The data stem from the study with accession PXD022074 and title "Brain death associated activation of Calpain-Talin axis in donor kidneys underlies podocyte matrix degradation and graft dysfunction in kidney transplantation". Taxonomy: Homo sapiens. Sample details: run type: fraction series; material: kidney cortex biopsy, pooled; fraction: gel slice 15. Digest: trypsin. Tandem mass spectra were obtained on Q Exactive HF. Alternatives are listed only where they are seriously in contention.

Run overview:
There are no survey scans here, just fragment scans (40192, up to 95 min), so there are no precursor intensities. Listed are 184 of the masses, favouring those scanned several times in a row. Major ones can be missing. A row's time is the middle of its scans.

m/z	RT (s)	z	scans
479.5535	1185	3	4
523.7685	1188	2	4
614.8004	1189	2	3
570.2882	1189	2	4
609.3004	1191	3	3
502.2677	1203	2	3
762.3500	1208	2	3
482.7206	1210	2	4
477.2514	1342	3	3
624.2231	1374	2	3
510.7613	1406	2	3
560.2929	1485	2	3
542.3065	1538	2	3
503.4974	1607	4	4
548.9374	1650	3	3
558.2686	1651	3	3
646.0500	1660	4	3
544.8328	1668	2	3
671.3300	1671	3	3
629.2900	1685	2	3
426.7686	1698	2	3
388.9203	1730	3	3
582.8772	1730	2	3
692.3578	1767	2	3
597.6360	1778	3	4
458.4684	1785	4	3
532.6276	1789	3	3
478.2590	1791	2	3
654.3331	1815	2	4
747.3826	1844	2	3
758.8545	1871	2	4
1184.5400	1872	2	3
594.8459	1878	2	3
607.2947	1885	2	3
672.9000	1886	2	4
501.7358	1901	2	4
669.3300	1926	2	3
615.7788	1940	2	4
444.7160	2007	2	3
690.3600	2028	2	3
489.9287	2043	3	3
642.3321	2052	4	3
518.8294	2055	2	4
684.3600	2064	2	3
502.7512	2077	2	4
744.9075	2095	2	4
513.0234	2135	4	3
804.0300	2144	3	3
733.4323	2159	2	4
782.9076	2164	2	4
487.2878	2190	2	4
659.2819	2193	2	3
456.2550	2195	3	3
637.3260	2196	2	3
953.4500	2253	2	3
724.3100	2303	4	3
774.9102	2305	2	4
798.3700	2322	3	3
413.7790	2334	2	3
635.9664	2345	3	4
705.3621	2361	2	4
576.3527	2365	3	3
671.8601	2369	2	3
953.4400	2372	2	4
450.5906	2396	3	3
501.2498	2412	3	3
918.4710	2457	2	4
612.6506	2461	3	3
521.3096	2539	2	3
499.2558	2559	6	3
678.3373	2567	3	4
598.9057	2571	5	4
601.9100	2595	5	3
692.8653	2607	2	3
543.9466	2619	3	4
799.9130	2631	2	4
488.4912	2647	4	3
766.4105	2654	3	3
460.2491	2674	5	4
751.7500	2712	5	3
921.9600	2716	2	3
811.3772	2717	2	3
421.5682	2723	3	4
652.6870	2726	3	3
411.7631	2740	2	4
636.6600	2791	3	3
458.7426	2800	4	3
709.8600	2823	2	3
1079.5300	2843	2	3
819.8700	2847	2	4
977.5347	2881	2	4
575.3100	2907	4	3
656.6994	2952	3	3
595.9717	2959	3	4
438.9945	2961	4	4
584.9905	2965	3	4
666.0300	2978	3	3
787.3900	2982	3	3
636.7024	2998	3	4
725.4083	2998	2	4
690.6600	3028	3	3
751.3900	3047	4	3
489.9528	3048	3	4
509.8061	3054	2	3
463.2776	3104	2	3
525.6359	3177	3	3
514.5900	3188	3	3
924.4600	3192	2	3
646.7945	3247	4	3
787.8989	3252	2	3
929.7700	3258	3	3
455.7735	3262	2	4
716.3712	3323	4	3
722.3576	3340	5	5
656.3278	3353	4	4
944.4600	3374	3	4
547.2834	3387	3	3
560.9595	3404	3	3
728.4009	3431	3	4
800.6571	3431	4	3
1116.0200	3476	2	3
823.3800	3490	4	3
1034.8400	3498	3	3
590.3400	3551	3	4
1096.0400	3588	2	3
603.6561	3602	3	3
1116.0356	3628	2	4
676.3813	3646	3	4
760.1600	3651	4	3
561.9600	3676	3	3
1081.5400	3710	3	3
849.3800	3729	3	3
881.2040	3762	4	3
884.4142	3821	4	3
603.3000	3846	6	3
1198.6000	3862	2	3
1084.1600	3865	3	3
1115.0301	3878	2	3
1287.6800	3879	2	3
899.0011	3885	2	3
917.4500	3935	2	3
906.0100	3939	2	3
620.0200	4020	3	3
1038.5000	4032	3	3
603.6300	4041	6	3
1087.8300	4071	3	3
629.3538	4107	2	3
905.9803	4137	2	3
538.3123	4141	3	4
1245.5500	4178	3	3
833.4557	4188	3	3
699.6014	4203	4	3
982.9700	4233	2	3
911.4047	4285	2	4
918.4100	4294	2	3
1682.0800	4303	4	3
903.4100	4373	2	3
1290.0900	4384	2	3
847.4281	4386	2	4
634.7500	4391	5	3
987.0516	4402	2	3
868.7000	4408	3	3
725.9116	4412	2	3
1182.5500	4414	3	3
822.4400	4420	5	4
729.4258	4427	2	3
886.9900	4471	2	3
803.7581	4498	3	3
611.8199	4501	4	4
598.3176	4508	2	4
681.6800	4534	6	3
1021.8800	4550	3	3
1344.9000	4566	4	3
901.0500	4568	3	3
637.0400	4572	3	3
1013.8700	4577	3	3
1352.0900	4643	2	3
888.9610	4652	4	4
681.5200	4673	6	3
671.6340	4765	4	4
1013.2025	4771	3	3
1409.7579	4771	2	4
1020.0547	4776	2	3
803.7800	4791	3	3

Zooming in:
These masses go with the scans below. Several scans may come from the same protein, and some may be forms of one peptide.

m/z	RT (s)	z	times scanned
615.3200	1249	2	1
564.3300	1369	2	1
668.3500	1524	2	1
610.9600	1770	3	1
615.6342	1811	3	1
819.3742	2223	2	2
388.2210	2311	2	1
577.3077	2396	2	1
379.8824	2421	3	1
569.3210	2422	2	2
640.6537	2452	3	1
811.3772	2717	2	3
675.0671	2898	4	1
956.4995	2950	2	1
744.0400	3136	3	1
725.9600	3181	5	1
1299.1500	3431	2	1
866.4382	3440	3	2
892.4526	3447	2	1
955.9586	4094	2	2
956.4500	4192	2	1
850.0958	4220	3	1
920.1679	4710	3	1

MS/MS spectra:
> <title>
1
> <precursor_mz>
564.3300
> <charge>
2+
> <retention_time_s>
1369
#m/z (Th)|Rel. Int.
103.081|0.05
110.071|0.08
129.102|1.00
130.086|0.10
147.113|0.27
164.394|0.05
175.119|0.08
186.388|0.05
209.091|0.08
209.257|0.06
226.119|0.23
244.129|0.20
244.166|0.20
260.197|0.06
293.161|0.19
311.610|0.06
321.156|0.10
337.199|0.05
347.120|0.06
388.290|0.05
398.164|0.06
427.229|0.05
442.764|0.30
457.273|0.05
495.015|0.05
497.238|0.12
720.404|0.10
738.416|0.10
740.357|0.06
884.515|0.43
Shortlist:
1. KDPGNEVKLK (90%)
From: Enoyl-CoA delta isomerase 2 (ECI2, O75521)
Peaks accounted for: [(147.113, "y1"), (260.197, "y2"), (388.290, "y3"), (884.515, "y8"), (442.764, "y8²⁺"), (244.129, "b2"), (740.357, "b7"), (129.102, "y1-H2O"), (130.086, "y1-NH3"), (226.119, "b2-H2O"), (398.164, "internal PGNE"), (497.238, "internal PGNEV")]

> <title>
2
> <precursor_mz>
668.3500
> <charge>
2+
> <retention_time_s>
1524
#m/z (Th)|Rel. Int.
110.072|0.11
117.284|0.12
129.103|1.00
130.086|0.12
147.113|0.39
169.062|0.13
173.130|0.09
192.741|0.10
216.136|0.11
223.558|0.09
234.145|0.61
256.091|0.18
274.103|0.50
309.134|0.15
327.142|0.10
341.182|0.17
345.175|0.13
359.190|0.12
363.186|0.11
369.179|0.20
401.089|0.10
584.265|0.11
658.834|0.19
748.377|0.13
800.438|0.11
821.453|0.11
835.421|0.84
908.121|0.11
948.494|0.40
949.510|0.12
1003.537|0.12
Shortlist:
1. EGSLLSKQEESK via the M+1 peak (99%)
From: DNA fragmentation factor subunit alpha (DFFA, O00273)
Peaks accounted for: [(147.113, "y1"), (234.145, "y2"), (363.186, "y3"), (748.377, "y6"), (835.421, "y7"), (948.494, "y8"), (274.103, "b3"), (129.103, "y1-H2O"), (130.086, "y1-NH3"), (216.136, "y2-H2O"), (345.175, "y3-H2O"), (169.062, "b2-H2O"), (256.091, "b3-H2O"), (369.179, "b4-H2O"), (658.834, "precursor-H2O²⁺")]

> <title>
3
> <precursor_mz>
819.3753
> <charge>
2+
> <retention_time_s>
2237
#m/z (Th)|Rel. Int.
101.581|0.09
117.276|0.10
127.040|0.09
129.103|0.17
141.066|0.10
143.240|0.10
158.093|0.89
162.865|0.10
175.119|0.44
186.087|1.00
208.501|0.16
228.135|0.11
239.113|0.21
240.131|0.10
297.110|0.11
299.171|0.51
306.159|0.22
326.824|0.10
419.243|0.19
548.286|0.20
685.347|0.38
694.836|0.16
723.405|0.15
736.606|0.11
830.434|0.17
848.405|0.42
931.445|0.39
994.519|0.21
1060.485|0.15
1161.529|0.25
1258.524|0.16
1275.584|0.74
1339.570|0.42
Shortlist:
1. NAINTEM(+15.99)YHEIMR (99%)
From: Enoyl-CoA delta isomerase 2 (ECI2, O75521)
Peaks accounted for: [(175.119, "y1"), (306.159, "y2"), (419.243, "y3"), (548.286, "y4"), (685.347, "y5"), (848.405, "y6"), (1339.570, "y10"), (186.087, "b2"), (299.171, "b3"), (931.445, "y7-CH4SO"), (1060.485, "y8-CH4SO"), (1161.529, "y9-CH4SO"), (1275.584, "y10-CH4SO"), (158.093, "a2"), (228.135, "internal IN")]

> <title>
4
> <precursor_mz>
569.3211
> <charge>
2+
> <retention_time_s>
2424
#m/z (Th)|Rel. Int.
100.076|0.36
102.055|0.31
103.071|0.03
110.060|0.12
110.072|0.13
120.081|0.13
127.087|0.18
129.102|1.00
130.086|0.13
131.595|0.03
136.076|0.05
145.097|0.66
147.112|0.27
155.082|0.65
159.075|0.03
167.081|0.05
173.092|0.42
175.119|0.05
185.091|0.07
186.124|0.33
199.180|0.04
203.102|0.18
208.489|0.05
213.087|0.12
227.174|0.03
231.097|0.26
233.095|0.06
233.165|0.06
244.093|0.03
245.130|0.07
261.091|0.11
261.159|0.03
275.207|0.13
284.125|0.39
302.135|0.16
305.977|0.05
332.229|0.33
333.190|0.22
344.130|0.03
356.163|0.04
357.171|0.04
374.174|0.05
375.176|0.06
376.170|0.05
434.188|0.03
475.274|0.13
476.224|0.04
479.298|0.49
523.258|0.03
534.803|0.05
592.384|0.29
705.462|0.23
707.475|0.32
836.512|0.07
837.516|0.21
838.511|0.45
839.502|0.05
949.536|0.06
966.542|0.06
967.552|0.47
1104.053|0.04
Shortlist:
1. ATEMLIFGKK (99%)
From: Enoyl-CoA delta isomerase 2 (ECI2, O75521)
Peaks accounted for: [(147.112, "y1"), (275.207, "y2"), (332.229, "y3"), (479.298, "y4"), (592.384, "y5"), (705.462, "y6"), (836.512, "y7"), (173.092, "b2"), (302.135, "b3"), (129.102, "y1-H2O"), (130.086, "y1-NH3"), (155.082, "b2-H2O"), (284.125, "b3-H2O"), (145.097, "a2"), (186.124, "internal GK"), (199.180, "internal LI-CO"), (203.102, "internal TE-CO"), (213.087, "internal TE-H2O"), (227.174, "internal LI"), (231.097, "internal TE"), (233.095, "internal EM-CO"), (233.165, "internal IF-CO"), (245.130, "internal ML"), (261.091, "internal EM"), (261.159, "internal IF"), (333.190, "internal FGK"), (356.163, "internal EML-H2O"), (374.174, "internal EML"), (102.055, "imm(E)"), (120.081, "imm(F)")]

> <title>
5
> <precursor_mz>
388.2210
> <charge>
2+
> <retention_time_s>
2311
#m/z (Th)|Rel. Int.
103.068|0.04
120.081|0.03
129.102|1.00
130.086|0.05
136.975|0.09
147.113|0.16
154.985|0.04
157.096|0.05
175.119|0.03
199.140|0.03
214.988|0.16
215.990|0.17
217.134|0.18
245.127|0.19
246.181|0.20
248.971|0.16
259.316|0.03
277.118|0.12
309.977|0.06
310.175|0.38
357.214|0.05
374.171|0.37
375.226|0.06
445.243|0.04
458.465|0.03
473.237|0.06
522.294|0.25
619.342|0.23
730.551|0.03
Shortlist:
1. GVPFEVK (99%)
From: Aminoacyl tRNA synthase complex-interacting multifunctional protein 1 (AIMP1, Q12904)
Peaks accounted for: [(147.113, "y1"), (246.181, "y2"), (375.226, "y3"), (522.294, "y4"), (619.342, "y5"), (310.175, "y5²⁺"), (157.096, "b2"), (130.086, "y1-NH3"), (357.214, "y3-H2O"), (129.102, "a2"), (217.134, "internal PF-CO"), (245.127, "internal PF"), (277.118, "internal FE"), (374.171, "internal PFE"), (473.237, "internal VPFE"), (120.081, "imm(F)")]

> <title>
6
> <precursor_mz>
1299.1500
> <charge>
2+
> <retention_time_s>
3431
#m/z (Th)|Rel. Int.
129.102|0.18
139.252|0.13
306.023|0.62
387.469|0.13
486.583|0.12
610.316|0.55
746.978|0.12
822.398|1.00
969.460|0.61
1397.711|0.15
Shortlist:
1. KLTAGEAC(+57.02)AQGLVTEVFPDSTFQK (60%)
From: Enoyl-CoA delta isomerase 2 (ECI2, O75521), if the peptide is right
Peaks accounted for: [(610.316, "y5"), (822.398, "y7"), (969.460, "y8"), (1397.711, "y12"), (129.102, "y1-H2O")]

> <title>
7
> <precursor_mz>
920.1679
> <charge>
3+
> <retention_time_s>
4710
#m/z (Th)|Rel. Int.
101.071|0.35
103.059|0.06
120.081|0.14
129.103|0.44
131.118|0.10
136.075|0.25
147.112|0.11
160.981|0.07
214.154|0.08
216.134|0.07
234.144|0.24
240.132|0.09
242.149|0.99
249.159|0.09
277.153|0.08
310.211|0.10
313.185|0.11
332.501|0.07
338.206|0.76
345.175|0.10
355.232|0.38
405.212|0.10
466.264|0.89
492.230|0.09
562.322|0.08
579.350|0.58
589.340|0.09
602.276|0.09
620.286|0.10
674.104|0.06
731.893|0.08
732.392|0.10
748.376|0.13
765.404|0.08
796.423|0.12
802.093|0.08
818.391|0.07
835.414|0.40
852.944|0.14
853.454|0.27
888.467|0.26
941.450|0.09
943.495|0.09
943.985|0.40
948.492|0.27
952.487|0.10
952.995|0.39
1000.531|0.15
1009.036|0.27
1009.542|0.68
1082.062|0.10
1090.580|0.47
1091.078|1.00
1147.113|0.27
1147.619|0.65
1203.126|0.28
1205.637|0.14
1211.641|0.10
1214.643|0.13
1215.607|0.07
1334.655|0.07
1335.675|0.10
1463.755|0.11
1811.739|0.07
Shortlist:
1. (-17.03)-QLLQLYLQALEKEGSLLSKQEESK (99%)
From: DNA fragmentation factor subunit alpha (DFFA, O00273)
Peaks accounted for: [(147.112, "y1"), (234.144, "y2"), (492.230, "y4"), (620.286, "y5"), (748.376, "y6"), (835.414, "y7"), (948.492, "y8"), (1205.637, "y11"), (1334.655, "y12"), (731.893, "y13²⁺"), (796.423, "y14²⁺"), (852.944, "y15²⁺"), (888.467, "y16²⁺"), (952.487, "y17²⁺"), (1009.036, "y18²⁺"), (1090.580, "y19²⁺"), (1147.113, "y20²⁺"), (338.206, "b3"), (466.264, "b4"), (579.350, "b5"), (129.103, "y1-H2O"), (216.134, "y2-H2O"), (345.175, "y3-H2O"), (602.276, "y5-H2O"), (818.391, "y7-NH3"), (943.495, "y17-H2O²⁺"), (943.985, "y17-NH3²⁺"), (1000.531, "y18-NH3²⁺"), (1082.062, "y19-NH3²⁺"), (562.322, "b5-NH3"), (310.211, "a3"), (214.154, "internal LQ-CO"), (242.149, "internal LQ"), (249.159, "internal LY-CO"), (277.153, "internal LY"), (313.185, "internal LQA"), (355.232, "internal LLQ"), (405.212, "internal QLY"), (101.071, "imm(Q)"), (136.075, "imm(Y)"), (732.392, "y13²⁺ iso1"), (853.454, "y15²⁺ iso1"), (1091.078, "y19²⁺ iso1"), (1147.619, "y20²⁺ iso1")]

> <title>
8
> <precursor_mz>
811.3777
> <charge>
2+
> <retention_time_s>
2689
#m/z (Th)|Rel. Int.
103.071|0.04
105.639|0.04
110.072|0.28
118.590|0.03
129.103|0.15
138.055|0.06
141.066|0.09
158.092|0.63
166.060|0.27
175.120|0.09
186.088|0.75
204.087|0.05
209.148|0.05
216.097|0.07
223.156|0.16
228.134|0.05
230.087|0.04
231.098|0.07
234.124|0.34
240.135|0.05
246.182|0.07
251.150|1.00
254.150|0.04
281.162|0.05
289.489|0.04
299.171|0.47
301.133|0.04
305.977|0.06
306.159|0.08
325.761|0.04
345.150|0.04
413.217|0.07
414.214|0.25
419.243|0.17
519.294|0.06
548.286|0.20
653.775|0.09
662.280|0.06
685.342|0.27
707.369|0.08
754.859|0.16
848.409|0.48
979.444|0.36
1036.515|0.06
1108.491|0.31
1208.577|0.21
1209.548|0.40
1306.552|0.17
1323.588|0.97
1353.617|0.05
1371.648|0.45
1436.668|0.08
Against scan 3, this peptide measures about 16.00 Da lighter. Shared peaks include scan 3's b2, b3, y1, y2, y3, y4, y5 and y6. Shifted by that mass: scan 3's y10 to 1323.588.
Shortlist:
1. NAINTEMYHEIMR (99%)
From: Enoyl-CoA delta isomerase 2 (ECI2, O75521)
Peaks accounted for: [(175.120, "y1"), (306.159, "y2"), (419.243, "y3"), (548.286, "y4"), (685.342, "y5"), (848.409, "y6"), (979.444, "y7"), (1108.491, "y8"), (1209.548, "y9"), (1323.588, "y10"), (1436.668, "y11"), (186.088, "b2"), (299.171, "b3"), (413.217, "b4"), (1306.552, "y10-NH3"), (653.775, "y10-NH3²⁺"), (281.162, "b3-H2O"), (158.092, "a2"), (216.097, "internal NT"), (228.134, "internal IN"), (231.098, "internal TE"), (110.072, "imm(H)")]
Another precursor seems to contribute: LHYGDLTDSTC(+57.02)LVK (2+), giving y2 246.182, b2 251.150, b3 414.214, y4 519.294, y11 1208.577, y12 1371.648

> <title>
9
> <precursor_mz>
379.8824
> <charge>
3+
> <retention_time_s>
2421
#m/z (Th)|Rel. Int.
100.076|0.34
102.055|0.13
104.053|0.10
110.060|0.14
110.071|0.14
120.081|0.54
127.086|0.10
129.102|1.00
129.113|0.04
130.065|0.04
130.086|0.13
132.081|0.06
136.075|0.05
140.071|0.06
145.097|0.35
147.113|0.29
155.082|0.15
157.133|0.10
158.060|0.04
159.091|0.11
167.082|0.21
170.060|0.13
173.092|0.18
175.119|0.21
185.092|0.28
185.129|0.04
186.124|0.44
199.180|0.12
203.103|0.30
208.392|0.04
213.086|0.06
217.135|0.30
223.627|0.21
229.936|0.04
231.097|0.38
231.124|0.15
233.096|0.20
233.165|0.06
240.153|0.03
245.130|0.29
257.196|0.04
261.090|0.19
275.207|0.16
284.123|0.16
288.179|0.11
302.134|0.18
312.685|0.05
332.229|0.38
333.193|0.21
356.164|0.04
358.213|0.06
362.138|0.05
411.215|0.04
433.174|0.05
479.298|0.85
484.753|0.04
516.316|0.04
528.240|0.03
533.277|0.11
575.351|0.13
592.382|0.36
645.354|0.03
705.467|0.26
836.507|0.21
Same neutral mass as scan 4, at another charge and at about the same time. Recurring here: scan 4's b3, y1, y2, y3, y4, y5, y6 and y7.
Shortlist:
1. ATEMLIFGKK (99%)
From: Enoyl-CoA delta isomerase 2 (ECI2, O75521)
Peaks accounted for: [(147.113, "y1"), (275.207, "y2"), (332.229, "y3"), (479.298, "y4"), (240.153, "y4²⁺"), (592.382, "y5"), (705.467, "y6"), (836.507, "y7"), (173.092, "b2"), (302.134, "b3"), (433.174, "b4"), (129.102, "y1-H2O"), (130.086, "y1-NH3"), (257.196, "y2-H2O"), (575.351, "y5-NH3"), (288.179, "y5-NH3²⁺"), (155.082, "b2-H2O"), (284.123, "b3-H2O"), (145.097, "a2"), (186.124, "internal GK"), (203.103, "internal TE-CO"), (213.086, "internal TE-H2O"), (217.135, "internal ML-CO"), (231.097, "internal TE"), (233.096, "internal EM-CO"), (245.130, "internal ML"), (261.090, "internal EM"), (333.193, "internal FGK"), (362.138, "internal TEM"), (102.055, "imm(E)"), (104.053, "imm(M)"), (120.081, "imm(F)")]

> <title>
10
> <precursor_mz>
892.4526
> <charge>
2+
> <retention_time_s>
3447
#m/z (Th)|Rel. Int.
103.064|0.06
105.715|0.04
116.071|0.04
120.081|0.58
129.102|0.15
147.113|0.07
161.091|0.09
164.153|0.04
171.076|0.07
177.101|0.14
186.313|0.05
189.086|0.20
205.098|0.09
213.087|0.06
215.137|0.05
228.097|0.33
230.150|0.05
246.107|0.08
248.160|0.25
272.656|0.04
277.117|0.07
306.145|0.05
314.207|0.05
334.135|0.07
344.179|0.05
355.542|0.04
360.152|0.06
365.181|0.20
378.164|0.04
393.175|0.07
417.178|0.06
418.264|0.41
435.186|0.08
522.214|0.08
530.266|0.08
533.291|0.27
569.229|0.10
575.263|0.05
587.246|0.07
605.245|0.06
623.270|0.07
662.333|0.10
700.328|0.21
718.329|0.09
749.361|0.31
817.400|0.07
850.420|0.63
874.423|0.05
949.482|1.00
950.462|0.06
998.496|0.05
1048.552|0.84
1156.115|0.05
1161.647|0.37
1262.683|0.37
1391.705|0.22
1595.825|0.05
Shortlist:
1. STGFETLVVTSEDGITK (99%)
From: Enoyl-CoA delta isomerase 2 (ECI2, O75521)
Peaks accounted for: [(147.113, "y1"), (248.160, "y2"), (418.264, "y4"), (533.291, "y5"), (662.333, "y6"), (749.361, "y7"), (850.420, "y8"), (949.482, "y9"), (1048.552, "y10"), (1161.647, "y11"), (1262.683, "y12"), (1391.705, "y13"), (1595.825, "y15"), (189.086, "b2"), (246.107, "b3"), (393.175, "b4"), (522.214, "b5"), (623.270, "b6"), (129.102, "y1-H2O"), (230.150, "y2-H2O"), (171.076, "b2-H2O"), (228.097, "b3-H2O"), (605.245, "b6-H2O"), (718.329, "b7-H2O"), (817.400, "b8-H2O"), (161.091, "a2"), (365.181, "a4"), (177.101, "internal GF-CO"), (205.098, "internal GF"), (215.137, "internal TL"), (277.117, "internal FE"), (306.145, "internal TGF"), (314.207, "internal TLV"), (344.179, "internal ETL"), (360.152, "internal FET-H2O"), (378.164, "internal FET"), (435.186, "internal TGFE"), (120.081, "imm(F)")]

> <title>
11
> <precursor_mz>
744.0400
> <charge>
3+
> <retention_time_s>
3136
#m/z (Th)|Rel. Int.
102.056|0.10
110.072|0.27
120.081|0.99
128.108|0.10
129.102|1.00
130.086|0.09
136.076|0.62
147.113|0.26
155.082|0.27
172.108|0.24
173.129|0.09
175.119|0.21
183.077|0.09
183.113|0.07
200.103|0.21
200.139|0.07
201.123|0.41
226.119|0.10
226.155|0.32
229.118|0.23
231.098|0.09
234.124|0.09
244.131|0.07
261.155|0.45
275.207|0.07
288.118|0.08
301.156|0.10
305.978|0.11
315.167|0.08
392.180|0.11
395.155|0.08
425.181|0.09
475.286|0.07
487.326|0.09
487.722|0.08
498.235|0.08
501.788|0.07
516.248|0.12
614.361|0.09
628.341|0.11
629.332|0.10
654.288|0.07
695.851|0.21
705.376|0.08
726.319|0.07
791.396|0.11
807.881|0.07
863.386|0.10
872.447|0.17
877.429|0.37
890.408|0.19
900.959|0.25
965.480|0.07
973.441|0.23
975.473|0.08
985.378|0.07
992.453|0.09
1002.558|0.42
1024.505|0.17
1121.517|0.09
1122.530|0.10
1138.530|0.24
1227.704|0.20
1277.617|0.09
Shortlist:
1. QATEGPC(+71.04)NMPKPGVFDLINK (35%)
From: Enoyl-CoA delta isomerase 2 (ECI2, O75521), if the peptide is right
Peaks accounted for: [(147.113, "y1"), (261.155, "y2"), (487.326, "y4"), (1002.558, "y9"), (501.788, "y9²⁺"), (1227.704, "y11"), (614.361, "y11²⁺"), (872.447, "y15²⁺"), (900.959, "y16²⁺"), (965.480, "y17²⁺"), (200.103, "b2"), (301.156, "b3"), (129.102, "y1-H2O"), (130.086, "y1-NH3"), (244.131, "y2-NH3"), (183.077, "b2-NH3"), (985.378, "b9-H2O"), (654.288, "b12-H2O²⁺"), (863.386, "b16-H2O²⁺"), (172.108, "a2"), (288.118, "internal TEG"), (516.248, "internal PGVFD"), (629.332, "internal PGVFDL"), (102.056, "imm(E)"), (120.081, "imm(F)")]

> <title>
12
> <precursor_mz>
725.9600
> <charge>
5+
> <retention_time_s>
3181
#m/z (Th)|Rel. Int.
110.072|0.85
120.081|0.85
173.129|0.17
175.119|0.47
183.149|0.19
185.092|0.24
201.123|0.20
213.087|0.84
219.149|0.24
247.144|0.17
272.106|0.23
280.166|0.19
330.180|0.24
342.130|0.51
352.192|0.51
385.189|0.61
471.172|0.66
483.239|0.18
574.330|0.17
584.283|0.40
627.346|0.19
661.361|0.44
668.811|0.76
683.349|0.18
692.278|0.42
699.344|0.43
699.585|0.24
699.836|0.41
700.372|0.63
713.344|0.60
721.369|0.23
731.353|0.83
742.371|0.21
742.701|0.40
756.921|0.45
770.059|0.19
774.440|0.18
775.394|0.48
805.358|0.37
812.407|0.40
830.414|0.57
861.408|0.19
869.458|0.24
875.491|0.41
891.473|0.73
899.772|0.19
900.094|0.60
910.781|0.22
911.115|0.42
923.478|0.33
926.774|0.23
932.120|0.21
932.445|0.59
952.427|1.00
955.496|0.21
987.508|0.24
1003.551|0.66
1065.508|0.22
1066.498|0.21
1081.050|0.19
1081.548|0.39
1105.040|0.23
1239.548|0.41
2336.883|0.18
Shortlist: unknown

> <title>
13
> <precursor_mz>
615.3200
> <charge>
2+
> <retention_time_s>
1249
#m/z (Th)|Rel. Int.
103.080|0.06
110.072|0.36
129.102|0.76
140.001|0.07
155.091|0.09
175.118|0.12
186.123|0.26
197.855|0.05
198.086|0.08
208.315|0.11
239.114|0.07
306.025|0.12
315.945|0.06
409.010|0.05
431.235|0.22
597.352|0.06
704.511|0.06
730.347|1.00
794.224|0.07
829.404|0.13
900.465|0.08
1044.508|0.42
Shortlist:
1. GKGSAVPSDGQAR (90%)
From: Single-stranded DNA-binding protein 3 (SSBP3, Q9BWW4)
Peaks accounted for: [(175.118, "y1"), (431.235, "y4"), (730.347, "y7"), (829.404, "y8"), (900.465, "y9"), (1044.508, "y11"), (186.123, "b2")]

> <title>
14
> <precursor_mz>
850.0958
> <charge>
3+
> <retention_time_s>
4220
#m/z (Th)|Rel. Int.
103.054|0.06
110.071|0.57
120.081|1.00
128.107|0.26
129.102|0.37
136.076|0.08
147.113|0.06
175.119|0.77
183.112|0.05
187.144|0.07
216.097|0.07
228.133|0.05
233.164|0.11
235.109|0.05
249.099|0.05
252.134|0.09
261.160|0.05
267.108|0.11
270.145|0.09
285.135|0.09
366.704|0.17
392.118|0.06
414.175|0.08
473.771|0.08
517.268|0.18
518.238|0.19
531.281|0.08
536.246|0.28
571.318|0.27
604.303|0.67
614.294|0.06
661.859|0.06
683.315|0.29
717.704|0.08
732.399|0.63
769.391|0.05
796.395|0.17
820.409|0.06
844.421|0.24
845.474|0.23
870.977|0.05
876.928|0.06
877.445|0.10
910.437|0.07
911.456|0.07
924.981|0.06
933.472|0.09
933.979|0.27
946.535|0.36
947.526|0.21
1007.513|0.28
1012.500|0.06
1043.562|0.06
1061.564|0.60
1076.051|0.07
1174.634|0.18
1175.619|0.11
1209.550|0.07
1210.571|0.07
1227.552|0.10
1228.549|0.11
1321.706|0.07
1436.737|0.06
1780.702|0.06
Shortlist:
1. (+42.01)-LNEHFLNTTDFLDTIKSNLDR (75%)
From: Isocitrate dehydrogenase [NADP], mitochondrial (IDH2, P48735), if the peptide is right
Peaks accounted for: [(175.119, "y1"), (517.268, "y4"), (604.303, "y5"), (732.399, "y6"), (366.704, "y6²⁺"), (845.474, "y7"), (946.535, "y8"), (473.771, "y8²⁺"), (1061.564, "y9"), (531.281, "y9²⁺"), (1174.634, "y10"), (1321.706, "y11"), (1436.737, "y12"), (769.391, "y13²⁺"), (876.928, "y15²⁺"), (933.472, "y16²⁺"), (270.145, "b2"), (536.246, "b4"), (683.315, "b5"), (796.395, "b6"), (910.437, "b7"), (1227.552, "b10"), (614.294, "b10²⁺"), (1043.562, "y9-H2O"), (924.981, "y16-NH3²⁺"), (252.134, "b2-H2O"), (518.238, "b4-H2O"), (1209.550, "b10-H2O"), (1007.513, "b17-H2O²⁺"), (128.107, "a1"), (844.421, "precursor-NH3³⁺"), (216.097, "internal NT"), (228.133, "internal LN"), (233.164, "internal FL-CO"), (249.099, "internal EH-H2O"), (261.160, "internal FL"), (267.108, "internal EH"), (285.135, "internal HF"), (414.175, "internal EHF"), (110.071, "imm(H)"), (120.081, "imm(F)"), (1228.549, "b10 iso1")]

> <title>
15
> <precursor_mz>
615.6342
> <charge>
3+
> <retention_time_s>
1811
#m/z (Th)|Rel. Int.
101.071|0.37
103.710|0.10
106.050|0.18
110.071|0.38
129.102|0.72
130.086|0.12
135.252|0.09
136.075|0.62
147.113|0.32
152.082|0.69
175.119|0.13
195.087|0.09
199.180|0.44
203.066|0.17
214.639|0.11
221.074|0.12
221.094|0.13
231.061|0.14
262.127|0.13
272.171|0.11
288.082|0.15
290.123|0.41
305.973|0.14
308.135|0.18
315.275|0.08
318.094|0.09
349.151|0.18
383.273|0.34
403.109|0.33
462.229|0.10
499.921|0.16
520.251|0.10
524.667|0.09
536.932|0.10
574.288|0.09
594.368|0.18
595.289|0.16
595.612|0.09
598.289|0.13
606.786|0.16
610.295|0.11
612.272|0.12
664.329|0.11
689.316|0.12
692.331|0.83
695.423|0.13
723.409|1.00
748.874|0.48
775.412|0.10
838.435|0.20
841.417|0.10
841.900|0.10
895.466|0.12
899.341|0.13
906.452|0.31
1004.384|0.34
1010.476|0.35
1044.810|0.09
Shortlist:
1. YGQLGHEDTTSLDRPR (99%)
From: RCC1 domain-containing protein 1 (RCCD1, A6NED2)
Peaks accounted for: [(175.119, "y1"), (272.171, "y2"), (214.639, "y3²⁺"), (595.289, "y10²⁺"), (692.331, "y12²⁺"), (748.874, "y13²⁺"), (841.417, "y15²⁺"), (221.094, "b2"), (349.151, "b3"), (462.229, "b4"), (101.071, "imm(Q)"), (110.071, "imm(H)"), (136.075, "imm(Y)")]

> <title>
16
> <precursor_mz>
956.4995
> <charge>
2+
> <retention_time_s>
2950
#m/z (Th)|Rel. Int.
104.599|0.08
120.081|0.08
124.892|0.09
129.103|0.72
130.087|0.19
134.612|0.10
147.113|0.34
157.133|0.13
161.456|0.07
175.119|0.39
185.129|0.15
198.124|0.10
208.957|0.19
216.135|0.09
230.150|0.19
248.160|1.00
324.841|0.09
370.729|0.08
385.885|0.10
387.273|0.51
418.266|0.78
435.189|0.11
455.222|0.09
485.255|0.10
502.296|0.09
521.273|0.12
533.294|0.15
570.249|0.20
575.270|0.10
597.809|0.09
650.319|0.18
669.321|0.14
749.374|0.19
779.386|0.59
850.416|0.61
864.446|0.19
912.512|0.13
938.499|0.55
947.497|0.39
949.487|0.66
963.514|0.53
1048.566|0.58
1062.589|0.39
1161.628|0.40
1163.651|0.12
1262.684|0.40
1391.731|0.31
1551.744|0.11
Relative to scan 10, the neutral mass is about 128.09 Da heavier. Recurring here: that scan's y5, y7, y8, y9, y10, y11, y12 and y13. Moved by the same mass: that scan's b4 to 521.273 (b5 here), b5 to 650.319 (b6 here).
Shortlist:
1. KSTGFETLVVTSEDGITK (99%)
From: Enoyl-CoA delta isomerase 2 (ECI2, O75521)
Peaks accounted for: [(147.113, "y1"), (248.160, "y2"), (418.266, "y4"), (533.294, "y5"), (749.374, "y7"), (850.416, "y8"), (949.487, "y9"), (1048.566, "y10"), (1161.628, "y11"), (1262.684, "y12"), (1391.731, "y13"), (216.135, "b2"), (521.273, "b5"), (650.319, "b6"), (864.446, "b8"), (963.514, "b9"), (1062.589, "b10"), (1551.744, "b15"), (129.103, "y1-H2O"), (130.087, "y1-NH3"), (230.150, "y2-H2O"), (198.124, "b2-H2O"), (947.497, "precursor-H2O²⁺"), (435.189, "internal TGFE"), (120.081, "imm(F)")]

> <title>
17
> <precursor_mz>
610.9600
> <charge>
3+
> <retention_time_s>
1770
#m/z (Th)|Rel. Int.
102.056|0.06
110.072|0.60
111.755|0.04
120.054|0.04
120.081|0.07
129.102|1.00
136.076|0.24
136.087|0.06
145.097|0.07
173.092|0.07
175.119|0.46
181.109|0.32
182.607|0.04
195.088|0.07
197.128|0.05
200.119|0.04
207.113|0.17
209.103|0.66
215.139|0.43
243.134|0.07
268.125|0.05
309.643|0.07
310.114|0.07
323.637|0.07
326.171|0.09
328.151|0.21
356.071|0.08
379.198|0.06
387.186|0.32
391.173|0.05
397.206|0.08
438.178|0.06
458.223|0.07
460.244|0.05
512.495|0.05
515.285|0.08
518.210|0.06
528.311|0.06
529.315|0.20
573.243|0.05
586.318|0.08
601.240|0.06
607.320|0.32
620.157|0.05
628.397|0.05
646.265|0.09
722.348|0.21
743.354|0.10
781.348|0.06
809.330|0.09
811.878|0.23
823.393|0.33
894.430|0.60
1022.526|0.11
Shortlist:
1. HAHGDQYKATDFVADR (90%)
From: Isocitrate dehydrogenase [NADP], mitochondrial (IDH2, P48735)
Peaks accounted for: [(175.119, "y1"), (460.244, "y4"), (607.320, "y5"), (722.348, "y6"), (823.393, "y7"), (894.430, "y8"), (1022.526, "y9"), (743.354, "y13²⁺"), (811.878, "y14²⁺"), (209.103, "b2"), (518.210, "b5"), (646.265, "b6"), (323.637, "b6²⁺"), (809.330, "b7"), (328.151, "b3-H2O"), (181.109, "a2"), (145.097, "internal AT-CO"), (173.092, "internal AT"), (195.088, "internal HG"), (310.114, "internal HGD"), (110.072, "imm(H)"), (120.081, "imm(F)"), (136.076, "imm(Y)")]

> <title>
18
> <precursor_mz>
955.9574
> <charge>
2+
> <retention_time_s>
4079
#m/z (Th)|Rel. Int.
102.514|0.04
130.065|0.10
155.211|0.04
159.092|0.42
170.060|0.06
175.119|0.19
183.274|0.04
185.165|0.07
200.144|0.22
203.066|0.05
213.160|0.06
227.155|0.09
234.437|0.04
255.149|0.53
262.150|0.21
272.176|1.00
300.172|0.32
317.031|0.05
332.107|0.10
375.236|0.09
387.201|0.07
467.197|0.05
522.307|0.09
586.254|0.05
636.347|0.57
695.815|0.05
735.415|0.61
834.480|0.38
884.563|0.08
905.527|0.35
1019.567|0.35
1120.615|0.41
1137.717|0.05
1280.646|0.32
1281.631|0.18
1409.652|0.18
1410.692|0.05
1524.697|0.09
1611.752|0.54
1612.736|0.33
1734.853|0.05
Shortlist:
1. WLSDEC(+57.02)TNAVVNFLSR (99%)
From: Enoyl-CoA delta isomerase 2 (ECI2, O75521)
Peaks accounted for: [(175.119, "y1"), (262.150, "y2"), (375.236, "y3"), (522.307, "y4"), (636.347, "y5"), (735.415, "y6"), (834.480, "y7"), (905.527, "y8"), (1019.567, "y9"), (1120.615, "y10"), (1280.646, "y11"), (1524.697, "y13"), (1611.752, "y14"), (300.172, "b2"), (387.201, "b3"), (272.176, "a2"), (203.066, "internal SD"), (332.107, "internal SDE"), (159.092, "imm(W)")]

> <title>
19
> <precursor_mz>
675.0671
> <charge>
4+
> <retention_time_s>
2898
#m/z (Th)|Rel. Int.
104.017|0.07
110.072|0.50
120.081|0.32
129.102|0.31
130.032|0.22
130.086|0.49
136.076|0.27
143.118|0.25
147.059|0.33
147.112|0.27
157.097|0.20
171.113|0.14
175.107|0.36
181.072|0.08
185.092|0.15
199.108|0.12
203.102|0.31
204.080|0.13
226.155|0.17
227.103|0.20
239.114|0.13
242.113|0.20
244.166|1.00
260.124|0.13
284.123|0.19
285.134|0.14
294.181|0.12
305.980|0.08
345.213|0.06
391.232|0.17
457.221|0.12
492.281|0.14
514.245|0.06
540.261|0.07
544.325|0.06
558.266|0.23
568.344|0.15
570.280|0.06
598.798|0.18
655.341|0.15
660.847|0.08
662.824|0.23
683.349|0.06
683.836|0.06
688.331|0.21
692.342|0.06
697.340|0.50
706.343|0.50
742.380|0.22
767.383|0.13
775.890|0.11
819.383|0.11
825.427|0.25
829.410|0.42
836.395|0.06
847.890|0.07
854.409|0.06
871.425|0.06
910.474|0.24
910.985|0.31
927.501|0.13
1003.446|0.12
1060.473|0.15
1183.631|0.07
Shortlist:
1. ATFHTPFSHLGQSPEGC(+71.04)SSYTFPK (90%)
From: Enoyl-CoA delta isomerase 2 (ECI2, O75521)
Peaks accounted for: [(147.112, "y1"), (244.166, "y2"), (391.232, "y3"), (492.281, "y4"), (655.341, "y5"), (742.380, "y6"), (829.410, "y7"), (1003.446, "y8"), (1060.473, "y9"), (836.395, "y15²⁺"), (457.221, "b4"), (558.266, "b5"), (570.280, "b10²⁺"), (598.798, "b11²⁺"), (662.824, "b12²⁺"), (706.343, "b13²⁺"), (819.383, "b15²⁺"), (847.890, "b16²⁺"), (129.102, "y1-H2O"), (130.086, "y1-NH3"), (226.155, "y2-H2O"), (540.261, "b5-H2O"), (871.425, "b8-H2O"), (697.340, "b13-H2O²⁺"), (143.118, "internal LG-CO"), (157.097, "internal SP-CO"), (171.113, "internal LG"), (185.092, "internal SP"), (199.108, "internal TP"), (227.103, "internal PE"), (239.114, "internal HT"), (284.123, "internal PEG"), (285.134, "internal FH"), (110.072, "imm(H)"), (120.081, "imm(F)"), (136.076, "imm(Y)")]

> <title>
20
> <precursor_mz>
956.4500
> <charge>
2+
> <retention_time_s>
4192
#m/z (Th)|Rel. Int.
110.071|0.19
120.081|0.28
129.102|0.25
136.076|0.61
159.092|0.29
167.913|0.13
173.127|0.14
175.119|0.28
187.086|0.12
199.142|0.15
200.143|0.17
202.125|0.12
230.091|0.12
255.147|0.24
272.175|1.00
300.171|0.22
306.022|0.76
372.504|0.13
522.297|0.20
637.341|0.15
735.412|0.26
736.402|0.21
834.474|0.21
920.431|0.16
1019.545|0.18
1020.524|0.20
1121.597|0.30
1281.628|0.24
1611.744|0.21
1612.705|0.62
Shortlist:
1. WLSDEC(+57.02)TNAVVN(+0.98)FLSR (40%)
2. WLSDEC(+57.02)TN(+0.98)AVVNFLSR (35%)
These differ only in where the modification sits.
From: Enoyl-CoA delta isomerase 2 (ECI2, O75521), if the peptide is right
Peaks accounted for, assuming the first: [(175.119, "y1"), (522.297, "y4"), (637.341, "y5"), (736.402, "y6"), (1121.597, "y10"), (1281.628, "y11"), (1612.705, "y14"), (300.171, "b2"), (272.175, "a2"), (199.142, "internal VV"), (120.081, "imm(F)"), (159.092, "imm(W)")]

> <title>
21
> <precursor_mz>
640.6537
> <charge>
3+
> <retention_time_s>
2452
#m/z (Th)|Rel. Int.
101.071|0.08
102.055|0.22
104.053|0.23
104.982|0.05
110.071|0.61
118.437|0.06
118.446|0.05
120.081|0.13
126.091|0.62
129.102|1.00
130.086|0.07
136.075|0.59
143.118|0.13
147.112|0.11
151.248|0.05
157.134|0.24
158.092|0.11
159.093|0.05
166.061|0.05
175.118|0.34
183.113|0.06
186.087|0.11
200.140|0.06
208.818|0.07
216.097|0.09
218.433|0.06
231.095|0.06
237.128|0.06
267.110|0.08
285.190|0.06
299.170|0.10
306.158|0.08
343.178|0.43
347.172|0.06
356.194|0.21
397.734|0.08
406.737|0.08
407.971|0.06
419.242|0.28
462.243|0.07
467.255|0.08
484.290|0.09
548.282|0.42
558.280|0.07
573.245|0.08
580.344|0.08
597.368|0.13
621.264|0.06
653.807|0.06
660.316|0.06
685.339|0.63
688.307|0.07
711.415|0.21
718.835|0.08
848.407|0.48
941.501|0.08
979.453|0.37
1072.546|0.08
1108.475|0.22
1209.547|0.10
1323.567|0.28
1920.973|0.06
Against scan 8, this peptide measures about 298.20 Da heavier. The peaks in common include scan 8's y3, y4, y5, y6, y7, y8, y9 and y10. Shifted by that mass: that scan's b2 to 484.290 (b4 here), b3 to 597.368 (b5 here), b4 to 711.415 (b6 here).
Shortlist:
1. KK(+42.01)NAINTEMYHEIMR (60%)
2. (+42.01)-KKNAINTEMYHEIMR (25%)
These differ only in where the modification sits.
From: Enoyl-CoA delta isomerase 2 (ECI2, O75521)
Peaks accounted for, assuming the first: [(175.118, "y1"), (306.158, "y2"), (419.242, "y3"), (548.282, "y4"), (685.339, "y5"), (343.178, "y5²⁺"), (848.407, "y6"), (979.453, "y7"), (1108.475, "y8"), (1209.547, "y9"), (1323.567, "y10"), (718.835, "y11²⁺"), (484.290, "b4"), (597.368, "b5"), (711.415, "b6"), (406.737, "b7²⁺"), (941.501, "b8"), (1072.546, "b9"), (158.092, "y1-NH3"), (467.255, "b4-NH3"), (580.344, "b5-NH3"), (397.734, "b7-H2O²⁺"), (462.243, "b8-H2O²⁺"), (186.087, "internal NA"), (216.097, "internal NT"), (231.095, "internal TE"), (267.110, "internal HE"), (299.170, "internal NAI"), (356.194, "internal K(+42.01)NA"), (102.055, "imm(E)"), (104.053, "imm(M)"), (110.071, "imm(H)"), (126.091, "imm(K(ac)-NH3)"), (136.075, "imm(Y)"), (143.118, "imm(K(ac))")]

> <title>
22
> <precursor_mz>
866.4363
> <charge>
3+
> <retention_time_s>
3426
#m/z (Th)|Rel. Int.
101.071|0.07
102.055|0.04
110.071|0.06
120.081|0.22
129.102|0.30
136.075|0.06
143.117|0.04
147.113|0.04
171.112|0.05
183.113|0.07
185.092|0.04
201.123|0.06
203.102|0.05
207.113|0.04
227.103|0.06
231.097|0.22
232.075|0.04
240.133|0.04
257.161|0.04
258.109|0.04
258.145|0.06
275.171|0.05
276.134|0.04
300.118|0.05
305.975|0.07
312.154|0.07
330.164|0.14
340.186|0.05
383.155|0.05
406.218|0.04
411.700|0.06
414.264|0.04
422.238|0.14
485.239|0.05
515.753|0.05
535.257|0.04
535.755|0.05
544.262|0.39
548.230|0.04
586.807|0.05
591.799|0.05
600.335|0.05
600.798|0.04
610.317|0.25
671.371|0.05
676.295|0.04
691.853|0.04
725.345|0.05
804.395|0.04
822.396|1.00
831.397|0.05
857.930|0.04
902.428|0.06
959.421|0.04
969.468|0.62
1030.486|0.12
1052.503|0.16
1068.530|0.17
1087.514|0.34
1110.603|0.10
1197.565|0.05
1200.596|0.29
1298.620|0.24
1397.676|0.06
Shortlist:
1. KLTAGEAC(+57.02)AQGLVTEVFPDSTFQK (99%)
From: Enoyl-CoA delta isomerase 2 (ECI2, O75521)
Peaks accounted for: [(147.113, "y1"), (275.171, "y2"), (422.238, "y3"), (610.317, "y5"), (725.345, "y6"), (822.396, "y7"), (411.700, "y7²⁺"), (969.468, "y8"), (485.239, "y8²⁺"), (1068.530, "y9"), (1197.565, "y10"), (1298.620, "y11"), (1397.676, "y12"), (414.264, "b4"), (600.335, "b6"), (671.371, "b7"), (831.397, "b8"), (902.428, "b9"), (1030.486, "b10"), (515.753, "b10²⁺"), (1087.514, "b11"), (544.262, "b11²⁺"), (1200.596, "b12"), (600.798, "b12²⁺"), (129.102, "y1-H2O"), (257.161, "y2-H2O"), (258.145, "y2-NH3"), (804.395, "y7-H2O"), (535.257, "b11-H2O²⁺"), (535.755, "b11-NH3²⁺"), (591.799, "b12-H2O²⁺"), (691.853, "b14-H2O²⁺"), (143.117, "internal GL-CO"), (171.112, "internal GL"), (183.113, "internal VT-H2O"), (201.123, "internal VT"), (203.102, "internal TE-CO"), (231.097, "internal TE"), (232.075, "internal AC(+57.02)"), (258.109, "internal AGE"), (276.134, "internal FQ"), (300.118, "internal PDS"), (312.154, "internal VTE-H2O"), (330.164, "internal VTE"), (548.230, "internal PDSTF"), (676.295, "internal PDSTFQ"), (101.071, "imm(Q)"), (102.055, "imm(E)"), (120.081, "imm(F)")]

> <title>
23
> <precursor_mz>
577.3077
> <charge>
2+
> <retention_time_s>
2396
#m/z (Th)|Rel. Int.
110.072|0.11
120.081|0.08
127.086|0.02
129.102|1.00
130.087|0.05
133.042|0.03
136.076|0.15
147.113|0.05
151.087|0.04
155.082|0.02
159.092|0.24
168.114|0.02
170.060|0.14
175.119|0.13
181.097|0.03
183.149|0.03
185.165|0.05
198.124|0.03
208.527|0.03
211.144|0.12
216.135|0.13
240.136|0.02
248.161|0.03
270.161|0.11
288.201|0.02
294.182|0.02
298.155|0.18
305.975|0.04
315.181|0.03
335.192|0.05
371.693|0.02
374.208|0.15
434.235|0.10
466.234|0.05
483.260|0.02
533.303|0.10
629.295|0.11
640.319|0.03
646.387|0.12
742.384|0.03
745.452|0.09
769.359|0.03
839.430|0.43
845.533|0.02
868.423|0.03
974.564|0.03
Shortlist:
1. KWPLYMSTK (99%)
From: Isocitrate dehydrogenase [NADP], mitochondrial (IDH2, P48735)
Peaks accounted for: [(147.113, "y1"), (248.161, "y2"), (335.192, "y3"), (466.234, "y4"), (629.295, "y5"), (742.384, "y6"), (371.693, "y6²⁺"), (839.430, "y7"), (315.181, "b2"), (129.102, "y1-H2O"), (130.087, "y1-NH3"), (298.155, "b2-NH3"), (374.208, "internal PLY"), (136.076, "imm(Y)"), (159.092, "imm(W)")]

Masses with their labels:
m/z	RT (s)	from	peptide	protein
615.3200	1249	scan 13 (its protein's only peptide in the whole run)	GKGSAVPSDGQAR	SSBP3 (rests on one peptide)
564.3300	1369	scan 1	KDPGNEVKLK	ECI2
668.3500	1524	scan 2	EGSLLSKQEESK via the M+1 peak	DFFA
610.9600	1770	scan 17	HAHGDQYKATDFVADR	IDH2
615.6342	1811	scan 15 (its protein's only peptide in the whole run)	YGQLGHEDTTSLDRPR	RCCD1 (rests on one peptide)
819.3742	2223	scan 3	NAINTEM(+15.99)YHEIMR	ECI2
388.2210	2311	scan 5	GVPFEVK	AIMP1
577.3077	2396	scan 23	KWPLYMSTK	IDH2
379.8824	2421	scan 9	ATEMLIFGKK	ECI2
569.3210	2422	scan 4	ATEMLIFGKK	ECI2
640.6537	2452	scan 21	KK(+42.01)NAINTEMYHEIMR (site uncertain)	ECI2
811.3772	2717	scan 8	NAINTEMYHEIMR	ECI2
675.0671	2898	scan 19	ATFHTPFSHLGQSPEGC(+71.04)SSYTFPK	ECI2
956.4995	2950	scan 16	KSTGFETLVVTSEDGITK	ECI2
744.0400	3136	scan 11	QATEGPC(+71.04)NMPKPGVFDLINK (only a guess)	ECI2, if the peptide is right
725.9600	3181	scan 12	not assigned	-
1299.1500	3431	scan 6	KLTAGEAC(+57.02)AQGLVTEVFPDSTFQK (uncertain)	ECI2, if the peptide is right
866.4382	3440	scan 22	KLTAGEAC(+57.02)AQGLVTEVFPDSTFQK	ECI2
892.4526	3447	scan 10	STGFETLVVTSEDGITK	ECI2
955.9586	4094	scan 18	WLSDEC(+57.02)TNAVVNFLSR	ECI2
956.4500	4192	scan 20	WLSDEC(+57.02)TNAVVN(+0.98)FLSR (only a guess)	ECI2, if the peptide is right
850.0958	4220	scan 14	(+42.01)-LNEHFLNTTDFLDTIKSNLDR (uncertain)	IDH2, if the peptide is right
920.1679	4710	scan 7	(-17.03)-QLLQLYLQALEKEGSLLSKQEESK	DFFA

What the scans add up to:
- Scans 1, 3, 4, 8, 9, 10, 16, 18, 19, 21 and 22: 9 peptides of Enoyl-CoA delta isomerase 2 (ECI2, O75521). These scans cover residues 55-64, 135-152, 160-174, 266-289, 296-328 and 375-390 of its 394 residues. Scans 6, 11 and 20 may belong here too.
- Scans 2 and 7: 2 peptides of DNA fragmentation factor subunit alpha (DFFA, O00273). These scans cover residues 190-213 of its 331 residues.
- Scans 17 and 23: 2 peptides of Isocitrate dehydrogenase [NADP], mitochondrial (IDH2, P48735). These scans cover residues 173-188 and 243-251 of its 452 residues. Scan 14 may belong here too.